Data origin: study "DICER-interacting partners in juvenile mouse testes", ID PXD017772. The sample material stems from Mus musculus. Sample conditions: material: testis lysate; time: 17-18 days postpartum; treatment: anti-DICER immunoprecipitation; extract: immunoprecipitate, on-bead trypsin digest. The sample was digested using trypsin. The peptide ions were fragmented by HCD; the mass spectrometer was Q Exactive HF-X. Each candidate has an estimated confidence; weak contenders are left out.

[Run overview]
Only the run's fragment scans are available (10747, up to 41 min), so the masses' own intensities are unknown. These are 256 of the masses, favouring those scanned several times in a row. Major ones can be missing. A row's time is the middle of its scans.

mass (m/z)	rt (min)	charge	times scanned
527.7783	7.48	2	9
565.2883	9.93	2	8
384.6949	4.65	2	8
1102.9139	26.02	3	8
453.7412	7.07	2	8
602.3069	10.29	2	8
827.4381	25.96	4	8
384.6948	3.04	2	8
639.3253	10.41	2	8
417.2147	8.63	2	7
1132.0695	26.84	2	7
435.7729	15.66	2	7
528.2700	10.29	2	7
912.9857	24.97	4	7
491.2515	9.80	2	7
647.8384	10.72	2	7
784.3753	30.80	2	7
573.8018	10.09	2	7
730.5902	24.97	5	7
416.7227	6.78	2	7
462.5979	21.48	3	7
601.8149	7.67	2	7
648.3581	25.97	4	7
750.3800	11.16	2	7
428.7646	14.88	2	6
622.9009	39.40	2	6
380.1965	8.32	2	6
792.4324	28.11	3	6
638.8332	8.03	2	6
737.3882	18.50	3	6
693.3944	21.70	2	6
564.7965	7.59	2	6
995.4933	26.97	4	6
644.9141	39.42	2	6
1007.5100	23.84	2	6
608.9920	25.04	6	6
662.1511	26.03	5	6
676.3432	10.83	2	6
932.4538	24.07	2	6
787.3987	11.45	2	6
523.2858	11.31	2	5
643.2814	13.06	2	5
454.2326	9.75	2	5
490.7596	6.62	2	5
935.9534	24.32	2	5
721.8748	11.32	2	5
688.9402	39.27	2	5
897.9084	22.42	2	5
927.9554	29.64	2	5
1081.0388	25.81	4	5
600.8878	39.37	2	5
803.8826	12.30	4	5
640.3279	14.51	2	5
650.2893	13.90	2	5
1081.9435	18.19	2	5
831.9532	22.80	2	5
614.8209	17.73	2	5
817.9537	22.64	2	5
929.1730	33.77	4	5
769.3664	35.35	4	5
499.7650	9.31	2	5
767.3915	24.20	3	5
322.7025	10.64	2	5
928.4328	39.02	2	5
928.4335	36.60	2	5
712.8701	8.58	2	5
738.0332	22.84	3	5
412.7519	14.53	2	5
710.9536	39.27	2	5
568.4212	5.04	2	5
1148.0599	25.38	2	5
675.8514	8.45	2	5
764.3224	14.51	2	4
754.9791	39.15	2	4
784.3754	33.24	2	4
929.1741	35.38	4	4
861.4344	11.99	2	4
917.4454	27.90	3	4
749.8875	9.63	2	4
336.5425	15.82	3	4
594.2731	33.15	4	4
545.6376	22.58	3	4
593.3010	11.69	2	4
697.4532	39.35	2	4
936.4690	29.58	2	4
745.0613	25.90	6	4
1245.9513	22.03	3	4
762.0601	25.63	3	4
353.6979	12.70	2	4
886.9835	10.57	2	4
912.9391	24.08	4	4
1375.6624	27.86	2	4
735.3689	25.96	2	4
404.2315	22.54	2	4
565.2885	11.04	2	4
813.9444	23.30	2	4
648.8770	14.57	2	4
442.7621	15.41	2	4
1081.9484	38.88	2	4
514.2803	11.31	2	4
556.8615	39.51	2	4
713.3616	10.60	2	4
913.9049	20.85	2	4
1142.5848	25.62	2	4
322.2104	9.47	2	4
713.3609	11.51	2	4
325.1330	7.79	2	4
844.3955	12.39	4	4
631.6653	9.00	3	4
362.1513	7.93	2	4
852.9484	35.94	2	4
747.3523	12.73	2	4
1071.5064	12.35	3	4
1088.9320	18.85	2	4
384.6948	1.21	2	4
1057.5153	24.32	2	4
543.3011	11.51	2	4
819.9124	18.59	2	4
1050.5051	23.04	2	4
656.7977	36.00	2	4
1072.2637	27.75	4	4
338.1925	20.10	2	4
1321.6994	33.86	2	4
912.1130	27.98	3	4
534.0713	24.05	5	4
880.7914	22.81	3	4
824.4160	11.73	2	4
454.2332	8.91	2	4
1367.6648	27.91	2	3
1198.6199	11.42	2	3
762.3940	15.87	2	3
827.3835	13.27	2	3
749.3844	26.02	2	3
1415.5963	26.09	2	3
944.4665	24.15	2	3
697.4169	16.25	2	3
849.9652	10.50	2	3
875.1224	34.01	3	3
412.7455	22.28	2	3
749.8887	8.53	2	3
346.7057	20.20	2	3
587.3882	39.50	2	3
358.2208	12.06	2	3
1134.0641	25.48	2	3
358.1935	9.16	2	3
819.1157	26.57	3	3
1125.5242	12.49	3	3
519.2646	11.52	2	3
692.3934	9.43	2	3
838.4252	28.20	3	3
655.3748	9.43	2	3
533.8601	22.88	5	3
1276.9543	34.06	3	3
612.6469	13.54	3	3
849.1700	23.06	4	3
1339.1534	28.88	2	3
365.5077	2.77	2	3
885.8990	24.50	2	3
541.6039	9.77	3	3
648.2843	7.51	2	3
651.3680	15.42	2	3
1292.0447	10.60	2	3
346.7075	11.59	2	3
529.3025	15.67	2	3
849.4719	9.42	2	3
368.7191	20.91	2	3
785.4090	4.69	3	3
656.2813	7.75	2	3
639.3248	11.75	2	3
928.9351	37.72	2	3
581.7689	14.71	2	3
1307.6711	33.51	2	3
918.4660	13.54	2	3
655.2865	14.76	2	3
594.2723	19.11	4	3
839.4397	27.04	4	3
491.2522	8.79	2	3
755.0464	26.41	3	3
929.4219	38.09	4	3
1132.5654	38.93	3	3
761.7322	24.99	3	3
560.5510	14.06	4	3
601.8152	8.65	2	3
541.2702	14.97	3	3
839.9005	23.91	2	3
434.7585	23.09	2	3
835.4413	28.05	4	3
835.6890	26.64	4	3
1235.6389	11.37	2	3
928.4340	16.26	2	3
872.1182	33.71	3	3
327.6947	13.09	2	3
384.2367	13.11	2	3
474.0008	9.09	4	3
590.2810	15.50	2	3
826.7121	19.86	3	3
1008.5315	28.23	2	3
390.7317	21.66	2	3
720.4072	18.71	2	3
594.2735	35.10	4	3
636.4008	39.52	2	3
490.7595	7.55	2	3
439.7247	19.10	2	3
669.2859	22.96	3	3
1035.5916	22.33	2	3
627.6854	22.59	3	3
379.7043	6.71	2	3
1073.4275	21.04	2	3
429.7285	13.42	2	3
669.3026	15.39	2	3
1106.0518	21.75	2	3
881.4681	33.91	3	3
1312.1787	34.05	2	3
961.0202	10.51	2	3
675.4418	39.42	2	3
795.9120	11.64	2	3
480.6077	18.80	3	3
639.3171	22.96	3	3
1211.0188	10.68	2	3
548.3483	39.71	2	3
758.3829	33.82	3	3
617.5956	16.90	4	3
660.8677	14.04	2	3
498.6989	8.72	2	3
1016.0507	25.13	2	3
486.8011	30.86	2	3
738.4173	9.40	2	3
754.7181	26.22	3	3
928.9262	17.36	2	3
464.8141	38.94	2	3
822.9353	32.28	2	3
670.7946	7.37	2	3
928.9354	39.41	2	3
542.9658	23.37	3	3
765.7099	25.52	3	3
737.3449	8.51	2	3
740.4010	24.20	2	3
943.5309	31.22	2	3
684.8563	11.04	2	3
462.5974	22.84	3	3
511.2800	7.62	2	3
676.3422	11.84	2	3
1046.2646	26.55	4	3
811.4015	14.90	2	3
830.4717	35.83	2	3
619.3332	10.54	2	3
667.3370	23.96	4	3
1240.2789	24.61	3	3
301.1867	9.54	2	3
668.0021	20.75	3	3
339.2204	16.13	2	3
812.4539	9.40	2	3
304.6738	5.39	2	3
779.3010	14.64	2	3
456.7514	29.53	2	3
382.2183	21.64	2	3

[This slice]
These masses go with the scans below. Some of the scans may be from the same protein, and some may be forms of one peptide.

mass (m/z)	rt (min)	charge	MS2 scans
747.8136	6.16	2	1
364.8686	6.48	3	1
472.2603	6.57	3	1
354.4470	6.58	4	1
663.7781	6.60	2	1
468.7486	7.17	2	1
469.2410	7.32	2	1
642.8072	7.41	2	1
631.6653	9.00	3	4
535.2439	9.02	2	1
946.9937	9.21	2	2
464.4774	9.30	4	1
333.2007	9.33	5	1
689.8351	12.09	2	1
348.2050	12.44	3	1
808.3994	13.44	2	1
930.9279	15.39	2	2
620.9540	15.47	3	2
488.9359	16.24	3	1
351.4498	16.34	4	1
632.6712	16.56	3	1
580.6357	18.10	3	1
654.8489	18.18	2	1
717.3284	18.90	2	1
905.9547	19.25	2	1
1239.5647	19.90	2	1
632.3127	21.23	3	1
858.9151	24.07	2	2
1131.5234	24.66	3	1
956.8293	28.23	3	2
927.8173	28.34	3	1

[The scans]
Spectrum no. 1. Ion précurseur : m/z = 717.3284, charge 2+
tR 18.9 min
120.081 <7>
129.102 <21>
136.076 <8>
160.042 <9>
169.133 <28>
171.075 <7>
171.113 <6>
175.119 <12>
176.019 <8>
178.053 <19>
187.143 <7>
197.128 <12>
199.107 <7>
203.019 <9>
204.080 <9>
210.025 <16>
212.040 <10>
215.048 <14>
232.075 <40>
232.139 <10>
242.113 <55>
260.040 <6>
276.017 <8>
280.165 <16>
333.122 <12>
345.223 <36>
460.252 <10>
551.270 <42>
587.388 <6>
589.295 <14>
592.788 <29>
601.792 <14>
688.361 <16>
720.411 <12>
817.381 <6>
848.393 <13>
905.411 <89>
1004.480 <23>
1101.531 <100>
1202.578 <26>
Peak labels: 169.133 = internal PV-CO, 171.113 = internal LG, 175.119 = y1+, 197.128 = internal PV, 199.107 = internal TP, 204.080 = a2+, 232.075 = b2+, 232.139 = y2+, 333.122 = b3+, 345.223 = y3+, 460.252 = y4+, 551.270 = y10++, 589.295 = y5+, 592.788 = y11-H2O++, 601.792 = y11++, 688.361 = y6+, 848.393 = y7+, 905.411 = y8+, 1004.480 = y9+, 1101.531 = y10+, 1202.578 = y11+
Suggested sequence: AC[+57.0215]TPVGC[+57.0215]VEDLGR
Confidence: 0.99
Protein: 5-azacytidine-induced protein 2 (Azi2, Q9QYP6)

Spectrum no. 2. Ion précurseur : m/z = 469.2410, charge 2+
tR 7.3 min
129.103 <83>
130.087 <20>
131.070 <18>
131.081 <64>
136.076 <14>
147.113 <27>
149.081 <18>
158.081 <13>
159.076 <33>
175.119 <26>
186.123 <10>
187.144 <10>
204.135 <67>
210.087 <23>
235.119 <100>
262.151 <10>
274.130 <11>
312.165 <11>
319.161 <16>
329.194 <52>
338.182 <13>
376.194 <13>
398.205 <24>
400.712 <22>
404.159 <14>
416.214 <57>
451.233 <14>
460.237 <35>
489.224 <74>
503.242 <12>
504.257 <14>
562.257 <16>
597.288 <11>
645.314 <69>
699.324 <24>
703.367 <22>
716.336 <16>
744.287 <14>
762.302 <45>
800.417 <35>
Peak labels: 129.103 = y1-H2O+, 130.087 = y1-NH3+, 147.113 = y1+, 186.123 = y2-H2O+, 204.135 = y2+, 235.119 = b2+, 319.161 = y3+, 398.205 = y4-H2O+, 400.712 = y8++, 416.214 = y4+, 460.237 = parent-H2O++, 503.242 = y5+, 504.257 = b5-H2O+, 597.288 = internal PSLSPN[+0.9840], 703.367 = y7+, 716.336 = b7-H2O+, 800.417 = y8+
Suggested sequence: HPSLSPN[+0.9840]GK
Confidence: 0.99
Protein: 5-azacytidine-induced protein 2 (Azi2, Q9QYP6)

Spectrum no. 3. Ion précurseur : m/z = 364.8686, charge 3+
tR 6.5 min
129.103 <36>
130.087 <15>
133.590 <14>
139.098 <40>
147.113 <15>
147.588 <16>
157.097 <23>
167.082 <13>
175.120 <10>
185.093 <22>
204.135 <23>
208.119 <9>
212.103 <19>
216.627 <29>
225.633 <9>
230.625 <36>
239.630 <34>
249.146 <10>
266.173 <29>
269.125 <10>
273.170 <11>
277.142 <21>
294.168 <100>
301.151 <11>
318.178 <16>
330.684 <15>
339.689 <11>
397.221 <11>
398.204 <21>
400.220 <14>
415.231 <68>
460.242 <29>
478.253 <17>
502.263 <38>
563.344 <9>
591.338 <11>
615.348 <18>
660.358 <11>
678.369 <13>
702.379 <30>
Peak labels: 129.103 = y1-H2O+, 130.087 = y1-NH3+, 147.113 = y1+, 147.588 = b2++, 157.097 = internal PS-CO, 167.082 = internal PS-H2O, 185.093 = internal PS, 204.135 = y2+, 208.119 = y4++, 212.103 = internal PN, 230.625 = b4-H2O++, 239.630 = b4++, 266.173 = a2+, 269.125 = internal PNG, 277.142 = b2-NH3+, 294.168 = b2+, 301.151 = y3-NH3+, 318.178 = y3+, 330.684 = b6-H2O++, 339.689 = b6++, 397.221 = y4-H2O+, 398.204 = y4-NH3+, 400.220 = y8++, 415.231 = y4+, 460.242 = b4-H2O+, 478.253 = b4+, 502.263 = y5+, 563.344 = a5+, 591.338 = b5+, 615.348 = y6+, 660.358 = b6-H2O+, 678.369 = b6+, 702.379 = y7+
Suggested sequence: RHPSLSPNGK
Confidence: 0.99
Protein: 5-azacytidine-induced protein 2 (Azi2, Q9QYP6)

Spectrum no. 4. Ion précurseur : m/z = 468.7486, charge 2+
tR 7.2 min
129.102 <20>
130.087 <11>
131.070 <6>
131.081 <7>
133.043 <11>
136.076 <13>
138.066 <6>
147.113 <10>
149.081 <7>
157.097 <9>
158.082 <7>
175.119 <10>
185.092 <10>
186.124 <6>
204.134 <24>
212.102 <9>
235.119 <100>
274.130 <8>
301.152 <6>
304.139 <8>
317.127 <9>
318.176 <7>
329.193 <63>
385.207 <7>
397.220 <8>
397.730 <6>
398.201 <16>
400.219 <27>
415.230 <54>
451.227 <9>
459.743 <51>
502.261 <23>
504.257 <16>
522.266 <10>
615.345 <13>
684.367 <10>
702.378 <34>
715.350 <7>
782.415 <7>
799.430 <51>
Against scan 2, this peptide measures about 0.98 Da lighter. The peaks in common include that scan's b2+, y1+ and y2+. Moved by the same mass: scan 2's y3+ to 318.176, y4+ to 415.230, y5+ to 502.261, y7+ to 702.378, y8+ to 799.430.
Peak labels: 129.102 = y1-H2O+, 130.087 = y1-NH3+, 147.113 = y1+, 157.097 = internal PS-CO, 185.092 = internal PS, 186.124 = y2-H2O+, 204.134 = y2+, 212.102 = internal PN, 235.119 = b2+, 301.152 = y3-NH3+, 304.139 = b3-H2O+, 318.176 = y3+, 385.207 = internal PSLS, 397.220 = y4-H2O+, 398.201 = y4-NH3+, 400.219 = y8++, 415.230 = y4+, 459.743 = parent-H2O++, 502.261 = y5+, 504.257 = b5-H2O+, 522.266 = b5+, 615.345 = y6+, 684.367 = y7-H2O+, 702.378 = y7+, 715.350 = b7-H2O+, 799.430 = y8+
Suggested sequence: HPSLSPNGK
Confidence: 0.99
Protein: 5-azacytidine-induced protein 2 (Azi2, Q9QYP6)

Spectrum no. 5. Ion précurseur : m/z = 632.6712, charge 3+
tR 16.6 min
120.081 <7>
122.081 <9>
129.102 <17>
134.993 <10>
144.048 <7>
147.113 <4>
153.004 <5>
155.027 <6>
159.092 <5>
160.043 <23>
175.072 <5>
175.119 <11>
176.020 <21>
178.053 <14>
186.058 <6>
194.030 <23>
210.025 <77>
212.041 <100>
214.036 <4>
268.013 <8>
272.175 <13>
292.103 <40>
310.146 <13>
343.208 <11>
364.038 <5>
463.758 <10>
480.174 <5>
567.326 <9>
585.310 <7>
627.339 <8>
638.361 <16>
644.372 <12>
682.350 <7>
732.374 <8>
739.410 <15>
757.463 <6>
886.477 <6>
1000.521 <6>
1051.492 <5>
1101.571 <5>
Peak labels: 120.081 = Imm-F, 175.072 = a2+, 175.119 = y1+, 567.326 = y4+, 638.361 = y5+, 682.350 = b6+, 739.410 = y6+, 886.477 = y7+, 1000.521 = y8+, 1101.571 = y9+
Suggested sequence: DSTKLHLTNFTATYKR
Confidence: 0.99
Protein: 5-azacytidine-induced protein 2 (Azi2, Q9QYP6)

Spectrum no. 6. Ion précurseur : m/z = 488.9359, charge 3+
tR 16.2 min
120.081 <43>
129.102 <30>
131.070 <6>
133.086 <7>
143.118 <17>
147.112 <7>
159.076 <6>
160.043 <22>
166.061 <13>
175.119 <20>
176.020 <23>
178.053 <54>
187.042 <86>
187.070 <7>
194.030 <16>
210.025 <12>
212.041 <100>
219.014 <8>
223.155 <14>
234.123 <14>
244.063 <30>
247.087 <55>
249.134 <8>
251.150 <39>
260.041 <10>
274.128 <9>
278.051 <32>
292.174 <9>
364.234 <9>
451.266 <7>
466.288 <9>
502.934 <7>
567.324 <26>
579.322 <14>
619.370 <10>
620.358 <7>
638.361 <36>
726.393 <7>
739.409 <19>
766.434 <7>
Against scan 5, this peptide measures about 431.21 Da lighter. The peaks in common include scan 5's y1+, y4+, y5+ and y6+. Shifted by that mass: that scan's b6+ to 251.150 (b2+ here).
Peak labels: 120.081 = Imm-F, 175.119 = y1+, 223.155 = a2+, 251.150 = b2+, 364.234 = b3+, 567.324 = y4+, 579.322 = b5+, 638.361 = y5+, 726.393 = b6+, 739.409 = y6+
Suggested sequence: LHLTNFTATYKR
Confidence: 0.99
Protein: 5-azacytidine-induced protein 2 (Azi2, Q9QYP6)

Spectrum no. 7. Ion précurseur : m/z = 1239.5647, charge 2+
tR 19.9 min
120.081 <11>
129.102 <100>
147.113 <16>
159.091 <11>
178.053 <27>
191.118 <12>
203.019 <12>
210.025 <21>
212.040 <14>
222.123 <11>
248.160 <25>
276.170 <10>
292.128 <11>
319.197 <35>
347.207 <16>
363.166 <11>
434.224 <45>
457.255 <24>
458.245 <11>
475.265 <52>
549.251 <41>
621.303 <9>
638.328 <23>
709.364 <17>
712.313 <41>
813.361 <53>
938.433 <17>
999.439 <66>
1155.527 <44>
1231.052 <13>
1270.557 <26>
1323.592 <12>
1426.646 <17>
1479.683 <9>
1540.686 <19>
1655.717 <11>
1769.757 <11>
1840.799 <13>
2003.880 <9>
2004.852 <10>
Peak labels: 120.081 = Imm-F, 129.102 = y1-H2O+, 147.113 = y1+, 159.091 = Imm-W, 191.118 = a2+, 248.160 = y2+, 276.170 = internal FK, 292.128 = internal QY, 319.197 = y3+, 347.207 = b3+, 363.166 = internal QYA, 434.224 = y4+, 457.255 = b4-H2O+, 475.265 = b4+, 549.251 = y5+, 621.303 = b5-NH3+, 638.328 = b5+, 709.364 = b6+, 712.313 = y6+, 813.361 = y7+, 938.433 = b8+, 999.439 = y8+, 1155.527 = y10+, 1231.052 = parent-NH3++, 1270.557 = y11+, 1323.592 = b12+, 1426.646 = y13+, 1479.683 = b14+, 1540.686 = y14+, 1655.717 = y15+, 1769.757 = y16+, 1840.799 = y17+
Suggested sequence: AFKQYANDNGVDGVWTYDDATK
Confidence: 0.99
Protein: Immunoglobulin G-binding protein G (spg, P06654, Streptococcus sp.), a common contaminant

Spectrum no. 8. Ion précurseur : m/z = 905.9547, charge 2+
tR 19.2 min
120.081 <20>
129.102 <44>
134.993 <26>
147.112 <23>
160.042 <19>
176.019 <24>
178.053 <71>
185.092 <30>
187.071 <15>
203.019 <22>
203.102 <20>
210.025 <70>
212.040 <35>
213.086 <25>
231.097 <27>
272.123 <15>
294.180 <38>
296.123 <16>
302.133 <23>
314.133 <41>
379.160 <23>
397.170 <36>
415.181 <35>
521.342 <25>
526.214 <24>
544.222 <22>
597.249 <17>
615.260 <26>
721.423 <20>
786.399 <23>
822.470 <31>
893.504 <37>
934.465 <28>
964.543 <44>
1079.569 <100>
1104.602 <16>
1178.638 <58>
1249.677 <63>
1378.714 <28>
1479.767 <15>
Peak labels: 120.081 = Imm-F, 129.102 = y1-H2O+, 147.112 = y1+, 187.071 = internal DA, 203.102 = a2+, 213.086 = b2-H2O+, 231.097 = b2+, 294.180 = y2+, 302.133 = internal TEA, 314.133 = b3-H2O+, 415.181 = b4-H2O+, 521.342 = y4+, 544.222 = b5-H2O+, 615.260 = b6-H2O+, 721.423 = y6+, 822.470 = y7+, 893.504 = y8+, 964.543 = y9+, 1079.569 = y10+, 1178.638 = y11+, 1249.677 = y12+, 1378.714 = y13+, 1479.767 = y14+
Suggested sequence: ETTTEAVDAATAEKVFK
Confidence: 0.99
Protein: Immunoglobulin G-binding protein G (spg, P06654, Streptococcus sp.), a common contaminant

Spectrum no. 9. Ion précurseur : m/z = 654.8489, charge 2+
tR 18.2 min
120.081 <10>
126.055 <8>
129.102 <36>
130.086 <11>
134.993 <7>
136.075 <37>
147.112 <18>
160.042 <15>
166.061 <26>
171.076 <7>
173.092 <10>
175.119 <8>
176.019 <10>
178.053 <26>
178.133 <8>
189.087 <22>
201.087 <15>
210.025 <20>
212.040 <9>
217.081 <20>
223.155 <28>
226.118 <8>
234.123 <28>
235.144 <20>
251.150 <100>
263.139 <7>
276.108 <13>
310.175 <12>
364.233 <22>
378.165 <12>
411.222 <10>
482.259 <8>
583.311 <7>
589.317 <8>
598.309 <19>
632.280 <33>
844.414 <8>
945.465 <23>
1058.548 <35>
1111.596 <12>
Compared with scan 6, this peptide measures about 156.10 Da lighter. Recurring here: that scan's b2+ and b3+. Moved by the same mass: that scan's y4+ to 411.222 (y3+ here), y5+ to 482.259 (y4+ here), y6+ to 583.311 (y5+ here).
Peak labels: 120.081 = Imm-F, 129.102 = y1-H2O+, 130.086 = y1-NH3+, 136.075 = Imm-Y, 147.112 = y1+, 173.092 = internal TA, 223.155 = a2+, 251.150 = b2+, 310.175 = y2+, 364.233 = b3+, 411.222 = y3+, 482.259 = y4+, 583.311 = y5+, 598.309 = y10++, 844.414 = y7+, 945.465 = y8+, 1058.548 = y9+
Suggested sequence: LHLTNFTATYK
Confidence: 0.99
Protein: 5-azacytidine-induced protein 2 (Azi2, Q9QYP6)

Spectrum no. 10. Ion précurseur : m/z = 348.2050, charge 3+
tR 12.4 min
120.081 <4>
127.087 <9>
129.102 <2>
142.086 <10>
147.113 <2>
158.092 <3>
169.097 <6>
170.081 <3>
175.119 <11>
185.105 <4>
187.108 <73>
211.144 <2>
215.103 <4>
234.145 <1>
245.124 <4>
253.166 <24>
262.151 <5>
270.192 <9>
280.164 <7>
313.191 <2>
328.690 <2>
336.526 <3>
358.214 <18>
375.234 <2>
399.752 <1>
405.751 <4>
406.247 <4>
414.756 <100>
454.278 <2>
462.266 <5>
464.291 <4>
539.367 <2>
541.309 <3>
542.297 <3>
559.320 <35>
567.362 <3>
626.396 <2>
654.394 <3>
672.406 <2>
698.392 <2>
Peak labels: 158.092 = y1-NH3+, 175.119 = y1+, 187.108 = a2+, 215.103 = b2+, 245.124 = y2-NH3+, 262.151 = y2+, 270.192 = internal IR, 280.164 = y5++, 358.214 = y6++, 375.234 = y3+, 405.751 = y7-H2O++, 414.756 = y7++, 454.278 = internal IRPS, 462.266 = y4+, 464.291 = y8++, 541.309 = y5-H2O+, 542.297 = y5-NH3+, 559.320 = y5+, 698.392 = y6-NH3+
Suggested sequence: DVIRPSLSR
Confidence: 0.99
Protein: 5-azacytidine-induced protein 2 (Azi2, Q9QYP6)

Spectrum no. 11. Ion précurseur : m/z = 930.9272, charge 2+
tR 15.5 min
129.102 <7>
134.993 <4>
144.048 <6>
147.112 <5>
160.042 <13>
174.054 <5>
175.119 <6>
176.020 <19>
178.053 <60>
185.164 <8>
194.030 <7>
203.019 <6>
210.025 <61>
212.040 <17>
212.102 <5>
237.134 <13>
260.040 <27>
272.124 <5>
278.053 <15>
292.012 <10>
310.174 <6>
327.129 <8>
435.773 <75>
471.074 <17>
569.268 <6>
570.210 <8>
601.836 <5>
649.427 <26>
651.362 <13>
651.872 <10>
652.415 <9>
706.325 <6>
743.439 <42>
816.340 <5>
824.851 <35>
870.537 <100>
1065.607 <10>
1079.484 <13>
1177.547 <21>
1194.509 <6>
Peak labels: 175.119 = y1+, 185.164 = a2+, 569.268 = y5+, 706.325 = y6+, 816.340 = y15-NH3++, 824.851 = y15++, 1079.484 = y9+, 1194.509 = y10+
Suggested sequence: LVPNDGADFPEHSSYGR
Confidence: 0.90
Protein: 5-azacytidine-induced protein 2 (Azi2, Q9QYP6)

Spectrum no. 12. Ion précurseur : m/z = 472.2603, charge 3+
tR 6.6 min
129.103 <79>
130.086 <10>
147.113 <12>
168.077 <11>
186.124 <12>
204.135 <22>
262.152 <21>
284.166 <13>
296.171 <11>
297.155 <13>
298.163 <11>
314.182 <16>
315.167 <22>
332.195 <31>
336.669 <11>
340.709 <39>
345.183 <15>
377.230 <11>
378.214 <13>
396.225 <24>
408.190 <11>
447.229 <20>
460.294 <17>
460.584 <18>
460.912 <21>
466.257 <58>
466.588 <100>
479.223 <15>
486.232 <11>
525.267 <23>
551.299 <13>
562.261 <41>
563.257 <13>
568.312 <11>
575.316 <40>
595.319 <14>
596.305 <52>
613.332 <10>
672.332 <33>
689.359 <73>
Peak labels: 129.103 = y1-H2O+, 130.086 = y1-NH3+, 147.113 = y1+, 168.077 = b2-H2O+, 186.124 = y2-H2O+, 204.135 = y2+, 296.171 = b3-H2O+, 297.155 = b3-NH3+, 298.163 = b6-H2O++, 314.182 = b3+, 315.167 = y3-NH3+, 332.195 = y3+, 336.669 = y6-NH3++, 345.183 = y6++, 396.225 = b4-NH3+, 466.257 = parent-H2O+++, 466.588 = parent-NH3+++, 486.232 = internal NDKQ, 525.267 = b5-NH3+, 551.299 = y10++, 575.316 = y5+, 595.319 = b6-H2O+, 596.305 = b6-NH3+, 613.332 = b6+, 672.332 = y6-NH3+, 689.359 = y6+
Suggested sequence: QGKVEALNDKQGK
Confidence: 0.99
Protein: NK-tumor recognition protein (Nktr, P30415)

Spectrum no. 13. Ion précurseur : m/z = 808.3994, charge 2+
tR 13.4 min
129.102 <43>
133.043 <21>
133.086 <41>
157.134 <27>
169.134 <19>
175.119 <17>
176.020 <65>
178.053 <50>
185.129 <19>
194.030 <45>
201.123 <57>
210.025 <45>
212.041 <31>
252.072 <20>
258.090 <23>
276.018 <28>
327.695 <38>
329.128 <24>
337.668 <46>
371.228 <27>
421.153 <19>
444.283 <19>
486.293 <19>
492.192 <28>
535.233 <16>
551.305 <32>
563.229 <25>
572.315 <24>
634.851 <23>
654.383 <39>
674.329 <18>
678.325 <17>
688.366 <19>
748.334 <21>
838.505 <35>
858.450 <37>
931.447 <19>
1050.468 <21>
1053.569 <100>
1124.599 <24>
Peak labels: 129.102 = y1-H2O+, 133.043 = Imm-C(cam), 329.128 = b3+, 492.192 = b4+, 535.233 = a5+, 563.229 = b5+, 572.315 = y5+, 1053.569 = y10+, 1124.599 = y11+
Suggested sequence: APC[+57.0215]YAPSSPLPGDRK
Confidence: 0.90
Protein: 5-azacytidine-induced protein 2 (Azi2, Q9QYP6)

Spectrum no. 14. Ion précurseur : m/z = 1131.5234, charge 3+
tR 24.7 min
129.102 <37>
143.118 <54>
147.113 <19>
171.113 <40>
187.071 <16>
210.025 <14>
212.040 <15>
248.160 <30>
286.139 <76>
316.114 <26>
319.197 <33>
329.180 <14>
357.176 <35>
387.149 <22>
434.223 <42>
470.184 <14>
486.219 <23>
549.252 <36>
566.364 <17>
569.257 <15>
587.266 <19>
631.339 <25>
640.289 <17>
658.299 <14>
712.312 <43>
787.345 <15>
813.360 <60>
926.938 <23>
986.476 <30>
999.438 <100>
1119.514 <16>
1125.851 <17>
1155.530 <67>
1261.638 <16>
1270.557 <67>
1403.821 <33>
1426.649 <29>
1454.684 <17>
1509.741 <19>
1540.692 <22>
Against scan 7, the neutral mass is about 914.43 Da heavier. Recurring here: scan 7's y5+, y6+, y7+, y8+, y10+, y11+, y13+ and y14+. Moved by the same mass: scan 7's b3+ to 1261.638 (b12+ here).
Peak labels: 129.102 = y1-H2O+, 143.118 = a2+, 147.113 = y1+, 171.113 = b2+, 187.071 = internal DA, 248.160 = y2+, 286.139 = b3+, 316.114 = internal DAE, 319.197 = y3+, 329.180 = a4+, 357.176 = b4+, 434.223 = y4+, 486.219 = b5+, 549.252 = y5+, 569.257 = b6-H2O+, 587.266 = b6+, 640.289 = b7-H2O+, 658.299 = b7+, 712.312 = y6+, 787.345 = b8+, 813.360 = y7+, 926.938 = b17++, 986.476 = b10+, 999.438 = y8+, 1119.514 = b21++, 1125.851 = parent-NH3+++, 1155.530 = y10+, 1261.638 = b12+, 1270.557 = y11+, 1426.649 = y13+, 1540.692 = y14+
Suggested sequence: AVDAETAEKAFKQYANDNGVDGVWTYDDATK
Confidence: 0.99
Protein: Immunoglobulin G-binding protein G (spg, P06654, Streptococcus sp.), a common contaminant

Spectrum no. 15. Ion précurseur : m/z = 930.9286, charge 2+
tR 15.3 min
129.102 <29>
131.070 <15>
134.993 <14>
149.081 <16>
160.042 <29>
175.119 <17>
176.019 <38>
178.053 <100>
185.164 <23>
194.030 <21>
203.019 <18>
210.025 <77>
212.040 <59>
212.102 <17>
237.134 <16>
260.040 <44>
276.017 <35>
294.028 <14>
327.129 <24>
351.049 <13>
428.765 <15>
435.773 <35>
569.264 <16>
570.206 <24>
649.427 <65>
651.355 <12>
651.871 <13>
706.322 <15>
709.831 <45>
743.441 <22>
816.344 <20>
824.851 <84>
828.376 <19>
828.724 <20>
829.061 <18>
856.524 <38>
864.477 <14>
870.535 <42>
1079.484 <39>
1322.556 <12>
Same precursor as scan 11 and at about the same time. The peaks in common include scan 11's y1+, y5+, y6+, y9+ and y15++.
Peak labels: 175.119 = y1+, 185.164 = a2+, 569.264 = y5+, 706.322 = y6+, 816.344 = y15-NH3++, 824.851 = y15++, 1079.484 = y9+, 1322.556 = y12+
Suggested sequence: LVPNDGADFPEHSSYGR
Confidence: 0.90
Protein: 5-azacytidine-induced protein 2 (Azi2, Q9QYP6)

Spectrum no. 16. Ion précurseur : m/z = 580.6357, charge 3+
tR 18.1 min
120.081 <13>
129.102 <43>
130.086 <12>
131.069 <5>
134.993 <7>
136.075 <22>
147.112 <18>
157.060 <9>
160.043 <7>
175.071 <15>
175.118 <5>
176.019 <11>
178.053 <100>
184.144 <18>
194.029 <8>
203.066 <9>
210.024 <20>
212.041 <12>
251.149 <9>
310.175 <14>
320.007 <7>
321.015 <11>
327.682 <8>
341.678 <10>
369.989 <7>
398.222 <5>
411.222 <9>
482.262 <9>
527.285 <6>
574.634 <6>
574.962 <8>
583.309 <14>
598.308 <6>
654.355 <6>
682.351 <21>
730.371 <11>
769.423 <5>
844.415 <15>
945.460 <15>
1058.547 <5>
Against scan 5, the neutral mass is about 156.11 Da lighter. Recurring here: that scan's b6+. Shifted by that mass: that scan's y4+ to 411.222 (y3+ here), y5+ to 482.262 (y4+ here), y6+ to 583.309 (y5+ here), y7+ to 730.371 (y6+ here), y8+ to 844.415 (y7+ here).
Peak labels: 120.081 = Imm-F, 129.102 = y1-H2O+, 130.086 = y1-NH3+, 136.075 = Imm-Y, 147.112 = y1+, 175.071 = a2+, 203.066 = b2+, 251.149 = internal LH, 310.175 = y2+, 341.678 = b6++, 398.222 = b7++, 411.222 = y3+, 482.262 = y4+, 527.285 = b5-H2O+, 574.634 = parent-H2O+++, 574.962 = parent-NH3+++, 583.309 = y5+, 598.308 = y10++, 654.355 = a6+, 682.351 = b6+, 730.371 = y6+, 769.423 = y13++, 844.415 = y7+, 945.460 = y8+, 1058.547 = y9+
Suggested sequence: DSTKLHLTNFTATYK
Confidence: 0.99
Protein: 5-azacytidine-induced protein 2 (Azi2, Q9QYP6)

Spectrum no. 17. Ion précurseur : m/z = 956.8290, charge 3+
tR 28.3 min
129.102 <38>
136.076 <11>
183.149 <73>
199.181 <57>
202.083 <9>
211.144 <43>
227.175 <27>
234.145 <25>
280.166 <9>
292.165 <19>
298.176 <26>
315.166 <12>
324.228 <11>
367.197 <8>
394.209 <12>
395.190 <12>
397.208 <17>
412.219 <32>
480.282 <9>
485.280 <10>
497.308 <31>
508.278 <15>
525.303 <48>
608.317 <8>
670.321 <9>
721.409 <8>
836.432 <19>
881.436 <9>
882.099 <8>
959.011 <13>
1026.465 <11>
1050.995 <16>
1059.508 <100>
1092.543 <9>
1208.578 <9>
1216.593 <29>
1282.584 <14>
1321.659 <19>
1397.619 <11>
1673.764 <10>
Peak labels: 136.076 = Imm-Y, 183.149 = internal LP-CO, 199.181 = a2+, 202.083 = internal SN, 211.144 = internal LP, 227.175 = b2+, 234.145 = y2+, 280.166 = internal PLS-H2O, 292.165 = internal YK, 298.176 = internal PLS, 315.166 = internal LSN, 324.228 = b3+, 397.208 = y3+, 412.219 = internal PLSN, 525.303 = internal PLSNL, 608.317 = internal PPLHY, 670.321 = y5+, 881.436 = y22+++, 1026.465 = y8+, 1050.995 = y17-NH3++, 1059.508 = y17++, 1216.593 = y20++, 1282.584 = y10+, 1321.659 = y22++, 1397.619 = y11+, 1673.764 = y13+
Suggested sequence: ILPLSNLPPLHYLDQQNQNC[+57.0215]LYKS
Confidence: 0.90
Protein: 5-azacytidine-induced protein 2 (Azi2, Q9QYP6)

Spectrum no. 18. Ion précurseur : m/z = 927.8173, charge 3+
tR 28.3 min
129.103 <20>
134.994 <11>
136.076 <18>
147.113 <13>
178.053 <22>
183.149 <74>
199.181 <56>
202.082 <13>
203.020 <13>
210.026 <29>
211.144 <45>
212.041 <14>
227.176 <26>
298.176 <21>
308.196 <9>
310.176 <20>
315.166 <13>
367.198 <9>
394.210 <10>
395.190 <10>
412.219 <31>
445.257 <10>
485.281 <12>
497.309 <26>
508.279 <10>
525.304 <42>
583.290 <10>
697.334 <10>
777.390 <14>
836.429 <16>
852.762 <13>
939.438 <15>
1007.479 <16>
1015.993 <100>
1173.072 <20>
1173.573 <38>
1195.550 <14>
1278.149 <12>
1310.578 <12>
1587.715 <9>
Against scan 17, this peptide measures about 87.04 Da lighter. Shared peaks include scan 17's b2+. Shifted by that mass: scan 17's y2+ to 147.113 (y1+ here), y3+ to 310.176 (y2+ here), y5+ to 583.290 (y4+ here), y8+ to 939.438 (y7+ here), y10+ to 1195.550 (y9+ here).
Peak labels: 129.103 = y1-H2O+, 136.076 = Imm-Y, 147.113 = y1+, 199.181 = a2+, 227.176 = b2+, 298.176 = internal PLS, 308.196 = internal LPP, 310.176 = y2+, 315.166 = internal LSN, 412.219 = internal PLSN, 445.257 = internal PPLH, 525.304 = internal PLSNL, 583.290 = y4+, 697.334 = y5+, 939.438 = y7+, 1007.479 = y16-NH3++, 1015.993 = y16++, 1173.072 = y19++, 1173.573 = y19++ isotope, 1195.550 = y9+, 1278.149 = y21++, 1310.578 = y10+
Suggested sequence: ILPLSNLPPLHYLDQQNQNC[+57.0215]LYK
Confidence: 0.90
Protein: 5-azacytidine-induced protein 2 (Azi2, Q9QYP6)

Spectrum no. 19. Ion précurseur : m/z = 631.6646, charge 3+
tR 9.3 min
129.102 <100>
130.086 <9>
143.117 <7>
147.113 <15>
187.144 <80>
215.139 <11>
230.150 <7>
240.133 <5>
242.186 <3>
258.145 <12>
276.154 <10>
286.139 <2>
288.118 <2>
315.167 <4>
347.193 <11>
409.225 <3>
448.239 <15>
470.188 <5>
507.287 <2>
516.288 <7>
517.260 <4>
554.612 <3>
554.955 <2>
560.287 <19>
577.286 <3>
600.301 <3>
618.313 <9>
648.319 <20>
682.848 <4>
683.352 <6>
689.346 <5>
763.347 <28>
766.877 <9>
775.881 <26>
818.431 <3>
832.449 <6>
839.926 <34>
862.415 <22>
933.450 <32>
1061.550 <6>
Peak labels: 129.102 = y1-H2O+, 130.086 = y1-NH3+, 147.113 = y1+, 187.144 = a2+, 215.139 = b2+, 230.150 = internal TK, 242.186 = internal LK, 258.145 = y2-H2O+, 276.154 = y2+, 286.139 = internal AVD, 288.118 = internal GET, 315.167 = internal KGE, 347.193 = y3+, 448.239 = y4+, 507.287 = b10-H2O++, 516.288 = b10++, 560.287 = y16+++, 577.286 = y5+, 648.319 = y6+, 682.848 = y13++, 683.352 = y13++ isotope, 763.347 = y7+, 766.877 = y15-H2O++, 775.881 = y15++, 839.926 = y16++, 862.415 = y8+, 933.450 = y9+, 1061.550 = y10+
Suggested sequence: TLKGETTTKAVDAETAEK
Confidence: 0.99
Protein: Immunoglobulin G-binding protein G (spg, P06654, Streptococcus sp.), a common contaminant

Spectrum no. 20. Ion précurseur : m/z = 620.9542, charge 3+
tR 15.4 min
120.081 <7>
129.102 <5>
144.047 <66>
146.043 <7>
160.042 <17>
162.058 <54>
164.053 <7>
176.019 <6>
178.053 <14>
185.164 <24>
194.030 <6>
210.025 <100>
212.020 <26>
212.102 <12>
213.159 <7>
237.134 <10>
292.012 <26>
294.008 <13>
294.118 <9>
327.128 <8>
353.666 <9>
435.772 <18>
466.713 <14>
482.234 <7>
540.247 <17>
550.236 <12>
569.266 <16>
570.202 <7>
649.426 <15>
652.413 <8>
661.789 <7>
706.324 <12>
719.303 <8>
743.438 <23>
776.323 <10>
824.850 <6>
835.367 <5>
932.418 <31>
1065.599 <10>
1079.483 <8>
Same neutral mass as scan 11, at another charge and at about the same time. Shared peaks include scan 11's y5+, y6+, y9+ and y15++.
Peak labels: 120.081 = Imm-F, 185.164 = a2+, 213.159 = b2+, 327.128 = internal PND, 353.666 = y6++, 466.713 = y8++, 482.234 = y4+, 540.247 = y9++, 550.236 = y15+++, 569.266 = y5+, 661.789 = y12++, 706.324 = y6+, 719.303 = y13++, 776.323 = y14++, 824.850 = y15++, 835.367 = y7+, 932.418 = y8+, 1079.483 = y9+
Suggested sequence: LVPNDGADFPEHSSYGR
Confidence: 0.99
Protein: 5-azacytidine-induced protein 2 (Azi2, Q9QYP6)

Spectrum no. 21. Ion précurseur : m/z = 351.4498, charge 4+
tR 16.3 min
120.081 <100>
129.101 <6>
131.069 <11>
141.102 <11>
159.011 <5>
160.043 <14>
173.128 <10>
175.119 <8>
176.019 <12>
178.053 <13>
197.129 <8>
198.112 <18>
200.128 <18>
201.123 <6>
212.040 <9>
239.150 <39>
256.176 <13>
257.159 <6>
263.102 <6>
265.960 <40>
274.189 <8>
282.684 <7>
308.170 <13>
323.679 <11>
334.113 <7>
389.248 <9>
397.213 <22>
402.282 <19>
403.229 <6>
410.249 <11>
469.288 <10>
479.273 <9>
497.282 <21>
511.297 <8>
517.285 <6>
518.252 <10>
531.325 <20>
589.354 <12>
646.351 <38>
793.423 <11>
Peak labels: 120.081 = b2-NH3++, 129.101 = y1-H2O+, 173.128 = internal SL-CO, 201.123 = internal SL, 239.150 = b2-NH3+, 256.176 = b2+, 257.159 = y4-H2O++, 263.102 = internal FD, 323.679 = y5++, 397.213 = y6++, 402.282 = y3+, 410.249 = b4+, 469.288 = a5+, 479.273 = b5-H2O+, 497.282 = b5+, 531.325 = y4+, 646.351 = y5+, 793.423 = y6+
Suggested sequence: VRPGSLFDEVRK
Confidence: 0.99
Protein: NK-tumor recognition protein (Nktr, P30415)

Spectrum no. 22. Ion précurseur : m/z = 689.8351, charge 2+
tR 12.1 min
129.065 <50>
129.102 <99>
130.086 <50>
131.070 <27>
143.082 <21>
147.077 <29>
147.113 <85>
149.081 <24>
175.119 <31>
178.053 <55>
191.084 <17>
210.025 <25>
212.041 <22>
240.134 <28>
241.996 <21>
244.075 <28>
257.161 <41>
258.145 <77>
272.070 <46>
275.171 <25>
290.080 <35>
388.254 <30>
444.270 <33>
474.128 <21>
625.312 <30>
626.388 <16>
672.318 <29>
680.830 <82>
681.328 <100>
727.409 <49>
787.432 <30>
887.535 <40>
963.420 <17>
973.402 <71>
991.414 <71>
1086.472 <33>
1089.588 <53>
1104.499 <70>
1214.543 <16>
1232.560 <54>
Peak labels: 129.102 = y1-H2O+, 130.086 = y1-NH3+, 147.113 = y1+, 257.161 = y2-H2O+, 258.145 = y2-NH3+, 272.070 = b2-H2O+, 275.171 = y2+, 290.080 = b2+, 388.254 = y3+, 444.270 = y7++, 474.128 = b4-H2O+, 625.312 = y10++, 680.830 = parent-H2O++, 681.328 = parent-NH3++, 887.535 = y7+, 963.420 = a8+, 973.402 = b8-H2O+, 991.414 = b8+, 1089.588 = y9+, 1104.499 = b9+, 1214.543 = b10-H2O+, 1232.560 = b10+
Suggested sequence: EC[+57.0215]SDLRTELQK
Confidence: 0.99
Protein: 5-azacytidine-induced protein 2 (Azi2, Q9QYP6)

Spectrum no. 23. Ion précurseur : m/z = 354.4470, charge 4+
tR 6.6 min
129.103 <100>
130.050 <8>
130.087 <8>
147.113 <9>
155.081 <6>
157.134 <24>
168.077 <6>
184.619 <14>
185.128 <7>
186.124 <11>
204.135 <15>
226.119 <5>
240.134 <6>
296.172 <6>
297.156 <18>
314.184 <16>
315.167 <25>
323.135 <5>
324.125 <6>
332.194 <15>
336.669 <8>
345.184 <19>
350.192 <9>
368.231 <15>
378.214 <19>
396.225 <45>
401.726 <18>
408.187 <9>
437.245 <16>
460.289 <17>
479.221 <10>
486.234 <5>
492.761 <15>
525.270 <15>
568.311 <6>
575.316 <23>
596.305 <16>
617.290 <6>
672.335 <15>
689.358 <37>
The same neutral mass as scan 12, at another charge and at about the same time. Shared peaks include that scan's b3+, y1+, y2+, y3+, y5+, y6+ and y6++.
Peak labels: 129.103 = y1-H2O+, 130.087 = y1-NH3+, 147.113 = y1+, 157.134 = internal AL-CO, 168.077 = b2-H2O+, 185.128 = internal AL, 186.124 = y2-H2O+, 204.135 = y2+, 296.172 = b3-H2O+, 297.156 = b3-NH3+, 314.184 = b3+, 315.167 = y3-NH3+, 332.194 = y3+, 336.669 = y6-NH3++, 345.184 = y6++, 350.192 = parent-NH3++++, 396.225 = b4-NH3+, 401.726 = y7++, 437.245 = y8++, 460.289 = y4+, 486.234 = internal NDKQ, 492.761 = y9-H2O++, 525.270 = b5-NH3+, 575.316 = y5+, 596.305 = b6-NH3+, 672.335 = y6-NH3+, 689.358 = y6+
Suggested sequence: QGKVEALNDKQGK
Confidence: 0.99
Protein: NK-tumor recognition protein (Nktr, P30415)

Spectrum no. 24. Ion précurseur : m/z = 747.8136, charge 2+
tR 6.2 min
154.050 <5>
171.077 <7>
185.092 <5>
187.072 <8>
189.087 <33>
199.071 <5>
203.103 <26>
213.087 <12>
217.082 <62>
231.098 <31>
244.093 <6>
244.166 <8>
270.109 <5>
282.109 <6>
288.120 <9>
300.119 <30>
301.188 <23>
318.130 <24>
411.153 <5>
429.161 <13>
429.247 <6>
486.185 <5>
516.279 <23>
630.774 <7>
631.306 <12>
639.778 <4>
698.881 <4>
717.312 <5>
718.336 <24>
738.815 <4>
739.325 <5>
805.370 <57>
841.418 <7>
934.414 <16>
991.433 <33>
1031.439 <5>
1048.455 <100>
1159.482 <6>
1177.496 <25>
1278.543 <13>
Peak labels: 187.072 = internal EG, 189.087 = a2+, 199.071 = b2-H2O+, 203.103 = internal ET-CO, 213.087 = internal ET-H2O, 217.082 = b2+, 231.098 = internal ET, 244.093 = internal EGG, 244.166 = y2+, 270.109 = internal TEG-H2O, 288.120 = internal TEG, 300.119 = b3-H2O+, 301.188 = y3+, 318.130 = b3+, 429.161 = b4-H2O+, 429.247 = y4+, 486.185 = b5-H2O+, 516.279 = y5+, 630.774 = y13-H2O++, 631.306 = y6+, 639.778 = y13++, 718.336 = y7+, 738.815 = parent-H2O++, 805.370 = y8+, 934.414 = y9+, 991.433 = y10+, 1031.439 = y11-NH3+, 1048.455 = y11+, 1159.482 = y12-H2O+, 1177.496 = y12+, 1278.543 = y13+
Suggested sequence: SETEGGESSDSQGPK
Confidence: 0.99
Protein: ATP-dependent RNA helicase DDX4 (Ddx4, Q61496)

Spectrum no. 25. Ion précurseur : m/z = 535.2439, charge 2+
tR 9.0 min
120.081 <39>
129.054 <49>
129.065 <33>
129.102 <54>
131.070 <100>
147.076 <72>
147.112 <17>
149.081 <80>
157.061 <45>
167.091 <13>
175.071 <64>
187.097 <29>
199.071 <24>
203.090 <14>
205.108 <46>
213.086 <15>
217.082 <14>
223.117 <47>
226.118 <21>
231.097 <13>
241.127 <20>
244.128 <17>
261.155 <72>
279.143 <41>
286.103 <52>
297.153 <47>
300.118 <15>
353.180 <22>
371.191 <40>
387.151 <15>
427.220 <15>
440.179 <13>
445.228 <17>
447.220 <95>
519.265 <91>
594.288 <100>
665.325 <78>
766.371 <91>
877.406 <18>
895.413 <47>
Peak labels: 120.081 = Imm-F, 129.102 = y1-H2O+, 147.076 = a2+, 147.112 = y1+, 157.061 = b2-H2O+, 175.071 = b2+, 199.071 = internal SE-H2O, 213.086 = internal ET-H2O, 217.082 = internal SE, 231.097 = internal ET, 244.128 = y2-NH3+, 261.155 = y2+, 286.103 = b3-H2O+, 387.151 = b4-H2O+, 447.220 = y4+, 594.288 = y5+, 665.325 = y6+, 766.371 = y7+, 877.406 = y8-H2O+, 895.413 = y8+
Suggested sequence: SSETAFGENK
Confidence: 0.99
Protein: 5-azacytidine-induced protein 2 (Azi2, Q9QYP6)

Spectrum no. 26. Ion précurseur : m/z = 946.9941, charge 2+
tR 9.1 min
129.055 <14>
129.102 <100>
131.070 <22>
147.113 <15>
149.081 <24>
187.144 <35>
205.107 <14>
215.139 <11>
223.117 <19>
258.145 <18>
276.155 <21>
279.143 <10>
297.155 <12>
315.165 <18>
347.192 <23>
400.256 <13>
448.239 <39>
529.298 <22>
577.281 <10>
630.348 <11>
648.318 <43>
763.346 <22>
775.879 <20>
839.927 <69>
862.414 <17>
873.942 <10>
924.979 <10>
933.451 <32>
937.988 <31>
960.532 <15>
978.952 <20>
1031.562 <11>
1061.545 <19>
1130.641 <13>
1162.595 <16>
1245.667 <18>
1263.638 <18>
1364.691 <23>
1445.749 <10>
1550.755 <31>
The same neutral mass as scan 19, at another charge and at about the same time. Shared peaks include that scan's y5+, y6+, y7+, y8+, y9+, y10+, y15++ and y16++.
Peak labels: 129.102 = y1-H2O+, 147.113 = y1+, 187.144 = a2+, 215.139 = b2+, 258.145 = y2-H2O+, 276.155 = y2+, 297.155 = internal KGE-H2O, 315.165 = internal KGE, 347.192 = y3+, 400.256 = b4+, 448.239 = y4+, 529.298 = b5+, 577.281 = y5+, 630.348 = b6+, 648.318 = y6+, 763.346 = y7+, 775.879 = y15++, 839.927 = y16++, 862.414 = y8+, 873.942 = b17++, 933.451 = y9+, 937.988 = parent-H2O++, 960.532 = b9+, 1031.562 = b10+, 1061.545 = y10+, 1130.641 = b11+, 1162.595 = y11+, 1245.667 = b12+, 1263.638 = y12+, 1364.691 = y13+, 1445.749 = b14+, 1550.755 = y15+
Suggested sequence: TLKGETTTKAVDAETAEK
Confidence: 0.99
Protein: Immunoglobulin G-binding protein G (spg, P06654, Streptococcus sp.), a common contaminant

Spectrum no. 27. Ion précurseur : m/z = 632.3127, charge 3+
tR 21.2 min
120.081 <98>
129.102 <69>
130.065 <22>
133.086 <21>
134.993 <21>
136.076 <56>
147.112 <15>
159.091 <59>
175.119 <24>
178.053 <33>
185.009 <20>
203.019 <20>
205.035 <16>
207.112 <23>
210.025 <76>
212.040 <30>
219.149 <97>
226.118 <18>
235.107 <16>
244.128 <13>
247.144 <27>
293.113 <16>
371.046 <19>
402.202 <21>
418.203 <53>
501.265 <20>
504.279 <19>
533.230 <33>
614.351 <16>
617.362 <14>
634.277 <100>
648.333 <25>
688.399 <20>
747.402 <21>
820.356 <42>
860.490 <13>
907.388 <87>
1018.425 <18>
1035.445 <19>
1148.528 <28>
Peak labels: 120.081 = Imm-F, 159.091 = Imm-W, 175.119 = y1+, 207.112 = internal FS-CO, 219.149 = a2+, 235.107 = internal FS, 244.128 = internal DK, 247.144 = b2+, 418.203 = y3+, 533.230 = y4+, 634.277 = y5+, 648.333 = b6+, 747.402 = b7+, 820.356 = y6+, 860.490 = b8+, 907.388 = y7+, 1018.425 = y8-NH3+, 1035.445 = y8+, 1148.528 = y9+
Suggested sequence: VFSDKAVLQSWTDNER
Confidence: 0.99
Protein: 5-azacytidine-induced protein 2 (Azi2, Q9QYP6)

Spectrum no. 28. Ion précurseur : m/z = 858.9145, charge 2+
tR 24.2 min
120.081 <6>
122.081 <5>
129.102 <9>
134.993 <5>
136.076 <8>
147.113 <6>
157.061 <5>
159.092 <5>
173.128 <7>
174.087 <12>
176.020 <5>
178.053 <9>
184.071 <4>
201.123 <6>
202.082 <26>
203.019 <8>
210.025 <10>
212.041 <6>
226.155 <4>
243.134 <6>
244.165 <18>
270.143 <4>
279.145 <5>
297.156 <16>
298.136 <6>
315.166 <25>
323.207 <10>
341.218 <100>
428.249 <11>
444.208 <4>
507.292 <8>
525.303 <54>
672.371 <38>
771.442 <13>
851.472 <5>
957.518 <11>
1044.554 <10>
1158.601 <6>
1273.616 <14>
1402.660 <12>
Peak labels: 120.081 = Imm-F, 129.102 = y1-H2O+, 147.113 = y1+, 159.092 = Imm-W, 173.128 = internal SL-CO, 174.087 = a2+, 184.071 = b2-H2O+, 201.123 = internal SL, 202.082 = b2+, 226.155 = y2-H2O+, 243.134 = internal LE, 244.165 = y2+, 297.156 = b3-H2O+, 298.136 = b3-NH3+, 315.166 = b3+, 323.207 = y3-H2O+, 341.218 = y3+, 428.249 = y4+, 444.208 = b4+, 507.292 = y5-H2O+, 525.303 = y5+, 672.371 = y6+, 771.442 = y7+, 957.518 = y8+, 1044.554 = y9+, 1158.601 = y10+, 1273.616 = y11+, 1402.660 = y12+
Suggested sequence: NSLEDNSWVFPSPPK
Confidence: 0.99
Protein: 5-azacytidine-induced protein 2 (Azi2, Q9QYP6)

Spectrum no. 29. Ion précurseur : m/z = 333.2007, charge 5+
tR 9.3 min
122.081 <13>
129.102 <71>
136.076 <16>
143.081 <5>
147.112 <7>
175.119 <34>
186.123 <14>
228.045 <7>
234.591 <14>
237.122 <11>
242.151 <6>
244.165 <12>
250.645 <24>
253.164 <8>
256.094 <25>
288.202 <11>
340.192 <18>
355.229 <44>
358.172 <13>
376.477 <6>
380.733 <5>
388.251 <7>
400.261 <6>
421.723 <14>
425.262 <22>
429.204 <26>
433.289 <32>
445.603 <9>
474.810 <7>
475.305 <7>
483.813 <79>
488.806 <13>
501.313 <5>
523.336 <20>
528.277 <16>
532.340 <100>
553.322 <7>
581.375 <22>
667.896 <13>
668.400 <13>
Peak labels: 143.081 = b2+, 175.119 = y1+, 186.123 = internal GK, 288.202 = y2+, 355.229 = y9+++, 358.172 = internal GKGD, 388.251 = y10+++, 433.289 = y7++, 445.603 = y12+++, 474.810 = y8-H2O++, 475.305 = y8-NH3++, 483.813 = y8++, 523.336 = y9-H2O++, 532.340 = y9++, 581.375 = y5+, 667.896 = y12++, 668.400 = y12++ isotope
Suggested sequence: AAGKGDVPTKRPPVLR
Confidence: 0.99
Protein: Large ribosomal subunit protein eL8 (Rpl7a, P12970)

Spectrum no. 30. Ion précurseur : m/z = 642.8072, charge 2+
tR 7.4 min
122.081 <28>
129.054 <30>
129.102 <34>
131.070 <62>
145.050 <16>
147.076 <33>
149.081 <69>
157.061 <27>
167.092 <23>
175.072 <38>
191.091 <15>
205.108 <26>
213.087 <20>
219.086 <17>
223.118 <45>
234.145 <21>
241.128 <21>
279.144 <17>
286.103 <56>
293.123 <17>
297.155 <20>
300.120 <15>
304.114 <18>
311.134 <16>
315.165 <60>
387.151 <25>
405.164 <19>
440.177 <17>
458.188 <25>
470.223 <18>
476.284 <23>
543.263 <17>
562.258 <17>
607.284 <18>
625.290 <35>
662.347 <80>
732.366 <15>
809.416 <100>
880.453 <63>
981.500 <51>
Relative to scan 25, this peptide measures about 215.13 Da heavier. The peaks in common include scan 25's b2+. Moved by the same mass: that scan's y2+ to 476.284 (y4+ here), y4+ to 662.347 (y6+ here), y5+ to 809.416 (y7+ here), y6+ to 880.453 (y8+ here), y7+ to 981.500 (y9+ here).
Peak labels: 129.102 = y1-H2O+, 147.076 = a2+, 157.061 = b2-H2O+, 175.072 = b2+, 234.145 = y2+, 286.103 = b3-H2O+, 304.114 = b3+, 387.151 = b4-H2O+, 405.164 = b4+, 458.188 = b5-H2O+, 476.284 = y4+, 662.347 = y6+, 809.416 = y7+, 880.453 = y8+, 981.500 = y9+
Suggested sequence: SSETAFGENKSK
Confidence: 0.99
Protein: 5-azacytidine-induced protein 2 (Azi2, Q9QYP6)

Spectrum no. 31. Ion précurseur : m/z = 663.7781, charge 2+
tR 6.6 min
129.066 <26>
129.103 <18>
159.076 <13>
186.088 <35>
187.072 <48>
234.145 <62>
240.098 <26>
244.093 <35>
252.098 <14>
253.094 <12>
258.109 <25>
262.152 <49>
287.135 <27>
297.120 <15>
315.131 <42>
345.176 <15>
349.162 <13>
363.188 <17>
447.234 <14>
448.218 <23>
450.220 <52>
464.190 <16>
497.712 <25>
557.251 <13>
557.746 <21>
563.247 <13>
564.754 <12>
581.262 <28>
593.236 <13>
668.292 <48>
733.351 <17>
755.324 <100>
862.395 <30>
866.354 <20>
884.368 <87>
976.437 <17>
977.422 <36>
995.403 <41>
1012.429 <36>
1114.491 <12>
Peak labels: 129.066 = b2+, 129.103 = y1-H2O+, 159.076 = internal GE-CO, 186.088 = b3+, 187.072 = internal GE, 234.145 = y2+, 240.098 = internal EQ-H2O, 244.093 = internal GGE, 258.109 = internal EQ, 287.135 = a4+, 297.120 = b4-H2O+, 315.131 = b4+, 345.176 = y3-H2O+, 363.188 = y3+, 450.220 = y4+, 497.712 = y9-H2O++, 563.247 = y5-H2O+, 581.262 = y5+, 668.292 = y6+, 755.324 = y7+, 866.354 = y8-H2O+, 884.368 = y8+, 995.403 = y9-NH3+, 1012.429 = y9+
Suggested sequence: AGGEQESSMSESK
Confidence: 0.99
Protein: NK-tumor recognition protein (Nktr, P30415)

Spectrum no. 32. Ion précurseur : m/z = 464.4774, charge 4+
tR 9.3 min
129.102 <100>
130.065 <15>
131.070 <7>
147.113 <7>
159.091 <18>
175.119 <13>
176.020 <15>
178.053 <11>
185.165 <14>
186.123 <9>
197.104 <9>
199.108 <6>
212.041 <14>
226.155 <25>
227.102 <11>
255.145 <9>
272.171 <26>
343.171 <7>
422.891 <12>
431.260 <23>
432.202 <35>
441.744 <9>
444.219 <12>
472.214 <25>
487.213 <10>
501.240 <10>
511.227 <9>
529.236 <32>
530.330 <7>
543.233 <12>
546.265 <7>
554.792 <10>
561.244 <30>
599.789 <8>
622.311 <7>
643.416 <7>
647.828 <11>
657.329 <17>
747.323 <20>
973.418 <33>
Peak labels: 159.091 = Imm-W, 175.119 = y1+, 186.123 = internal GK, 197.104 = b2-NH3+, 199.108 = internal PE-CO, 226.155 = internal KP, 227.102 = internal PE, 255.145 = y2-NH3+, 272.171 = y2+, 343.171 = b3+, 432.202 = y3+, 441.744 = b8++, 444.219 = a4+, 472.214 = b4+, 487.213 = y7++, 501.240 = a5+, 511.227 = b5-H2O+, 529.236 = b5+, 543.233 = y4-H2O+, 554.792 = b10++, 561.244 = y4+, 599.789 = y9++, 647.828 = b11++, 657.329 = b6+, 747.323 = y5+, 973.418 = y7+
Suggested sequence: GREEGKPKPEWEC[+57.0215]PR
Confidence: 0.99
Protein: NK-tumor recognition protein (Nktr, P30415)

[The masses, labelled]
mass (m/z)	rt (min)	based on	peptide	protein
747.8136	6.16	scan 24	SETEGGESSDSQGPK	Ddx4
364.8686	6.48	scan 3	RHPSLSPNGK	Azi2
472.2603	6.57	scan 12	QGKVEALNDKQGK	Nktr
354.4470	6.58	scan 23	QGKVEALNDKQGK	Nktr
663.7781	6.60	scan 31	AGGEQESSMSESK	Nktr
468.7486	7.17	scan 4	HPSLSPNGK	Azi2
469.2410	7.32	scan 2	HPSLSPN[+0.9840]GK	Azi2
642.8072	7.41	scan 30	SSETAFGENKSK	Azi2
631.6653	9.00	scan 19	TLKGETTTKAVDAETAEK	spg of Streptococcus sp., a contaminant
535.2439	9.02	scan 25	SSETAFGENK	Azi2
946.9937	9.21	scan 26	TLKGETTTKAVDAETAEK	spg of Streptococcus sp., a contaminant
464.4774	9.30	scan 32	GREEGKPKPEWEC[+57.0215]PR	Nktr
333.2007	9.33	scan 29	AAGKGDVPTKRPPVLR	Rpl7a
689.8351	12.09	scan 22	EC[+57.0215]SDLRTELQK	Azi2
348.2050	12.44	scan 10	DVIRPSLSR	Azi2
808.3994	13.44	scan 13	APC[+57.0215]YAPSSPLPGDRK	Azi2
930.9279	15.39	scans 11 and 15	LVPNDGADFPEHSSYGR	Azi2
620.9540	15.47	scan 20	LVPNDGADFPEHSSYGR	Azi2
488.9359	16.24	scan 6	LHLTNFTATYKR	Azi2
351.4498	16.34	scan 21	VRPGSLFDEVRK	Nktr
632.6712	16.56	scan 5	DSTKLHLTNFTATYKR	Azi2
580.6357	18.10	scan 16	DSTKLHLTNFTATYK	Azi2
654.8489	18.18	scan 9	LHLTNFTATYK	Azi2
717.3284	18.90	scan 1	AC[+57.0215]TPVGC[+57.0215]VEDLGR	Azi2
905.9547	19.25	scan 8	ETTTEAVDAATAEKVFK	spg of Streptococcus sp., a contaminant
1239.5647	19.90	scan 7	AFKQYANDNGVDGVWTYDDATK	spg of Streptococcus sp., a contaminant
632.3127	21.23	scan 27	VFSDKAVLQSWTDNER	Azi2
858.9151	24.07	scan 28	NSLEDNSWVFPSPPK	Azi2
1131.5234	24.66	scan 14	AVDAETAEKAFKQYANDNGVDGVWTYDDATK	spg of Streptococcus sp., a contaminant
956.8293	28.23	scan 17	ILPLSNLPPLHYLDQQNQNC[+57.0215]LYKS	Azi2
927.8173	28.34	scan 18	ILPLSNLPPLHYLDQQNQNC[+57.0215]LYK	Azi2

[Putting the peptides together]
- Scans 1, 2, 3, 4, 5, 6, 9, 10, 11, 13, 15, 16, 17, 18, 20, 22, 25, 27, 28 and 30: 17 peptides of 5-azacytidine-induced protein 2 (Azi2, Q9QYP6). These scans cover residues 183-193, 209-217 and 269-405 of its 405 residues.
- Scans 7, 8, 14, 19 and 26: 4 peptides of Immunoglobulin G-binding protein G (spg, P06654, Streptococcus sp.), a common contaminant. These scans cover residues 241-257 and 307-346 of its 448 residues.
- Scans 12, 21, 23, 31 and 32: 4 peptides of NK-tumor recognition protein (Nktr, P30415). These scans cover residues 825-852, 1166-1178 and 1263-1274 of its 1453 residues.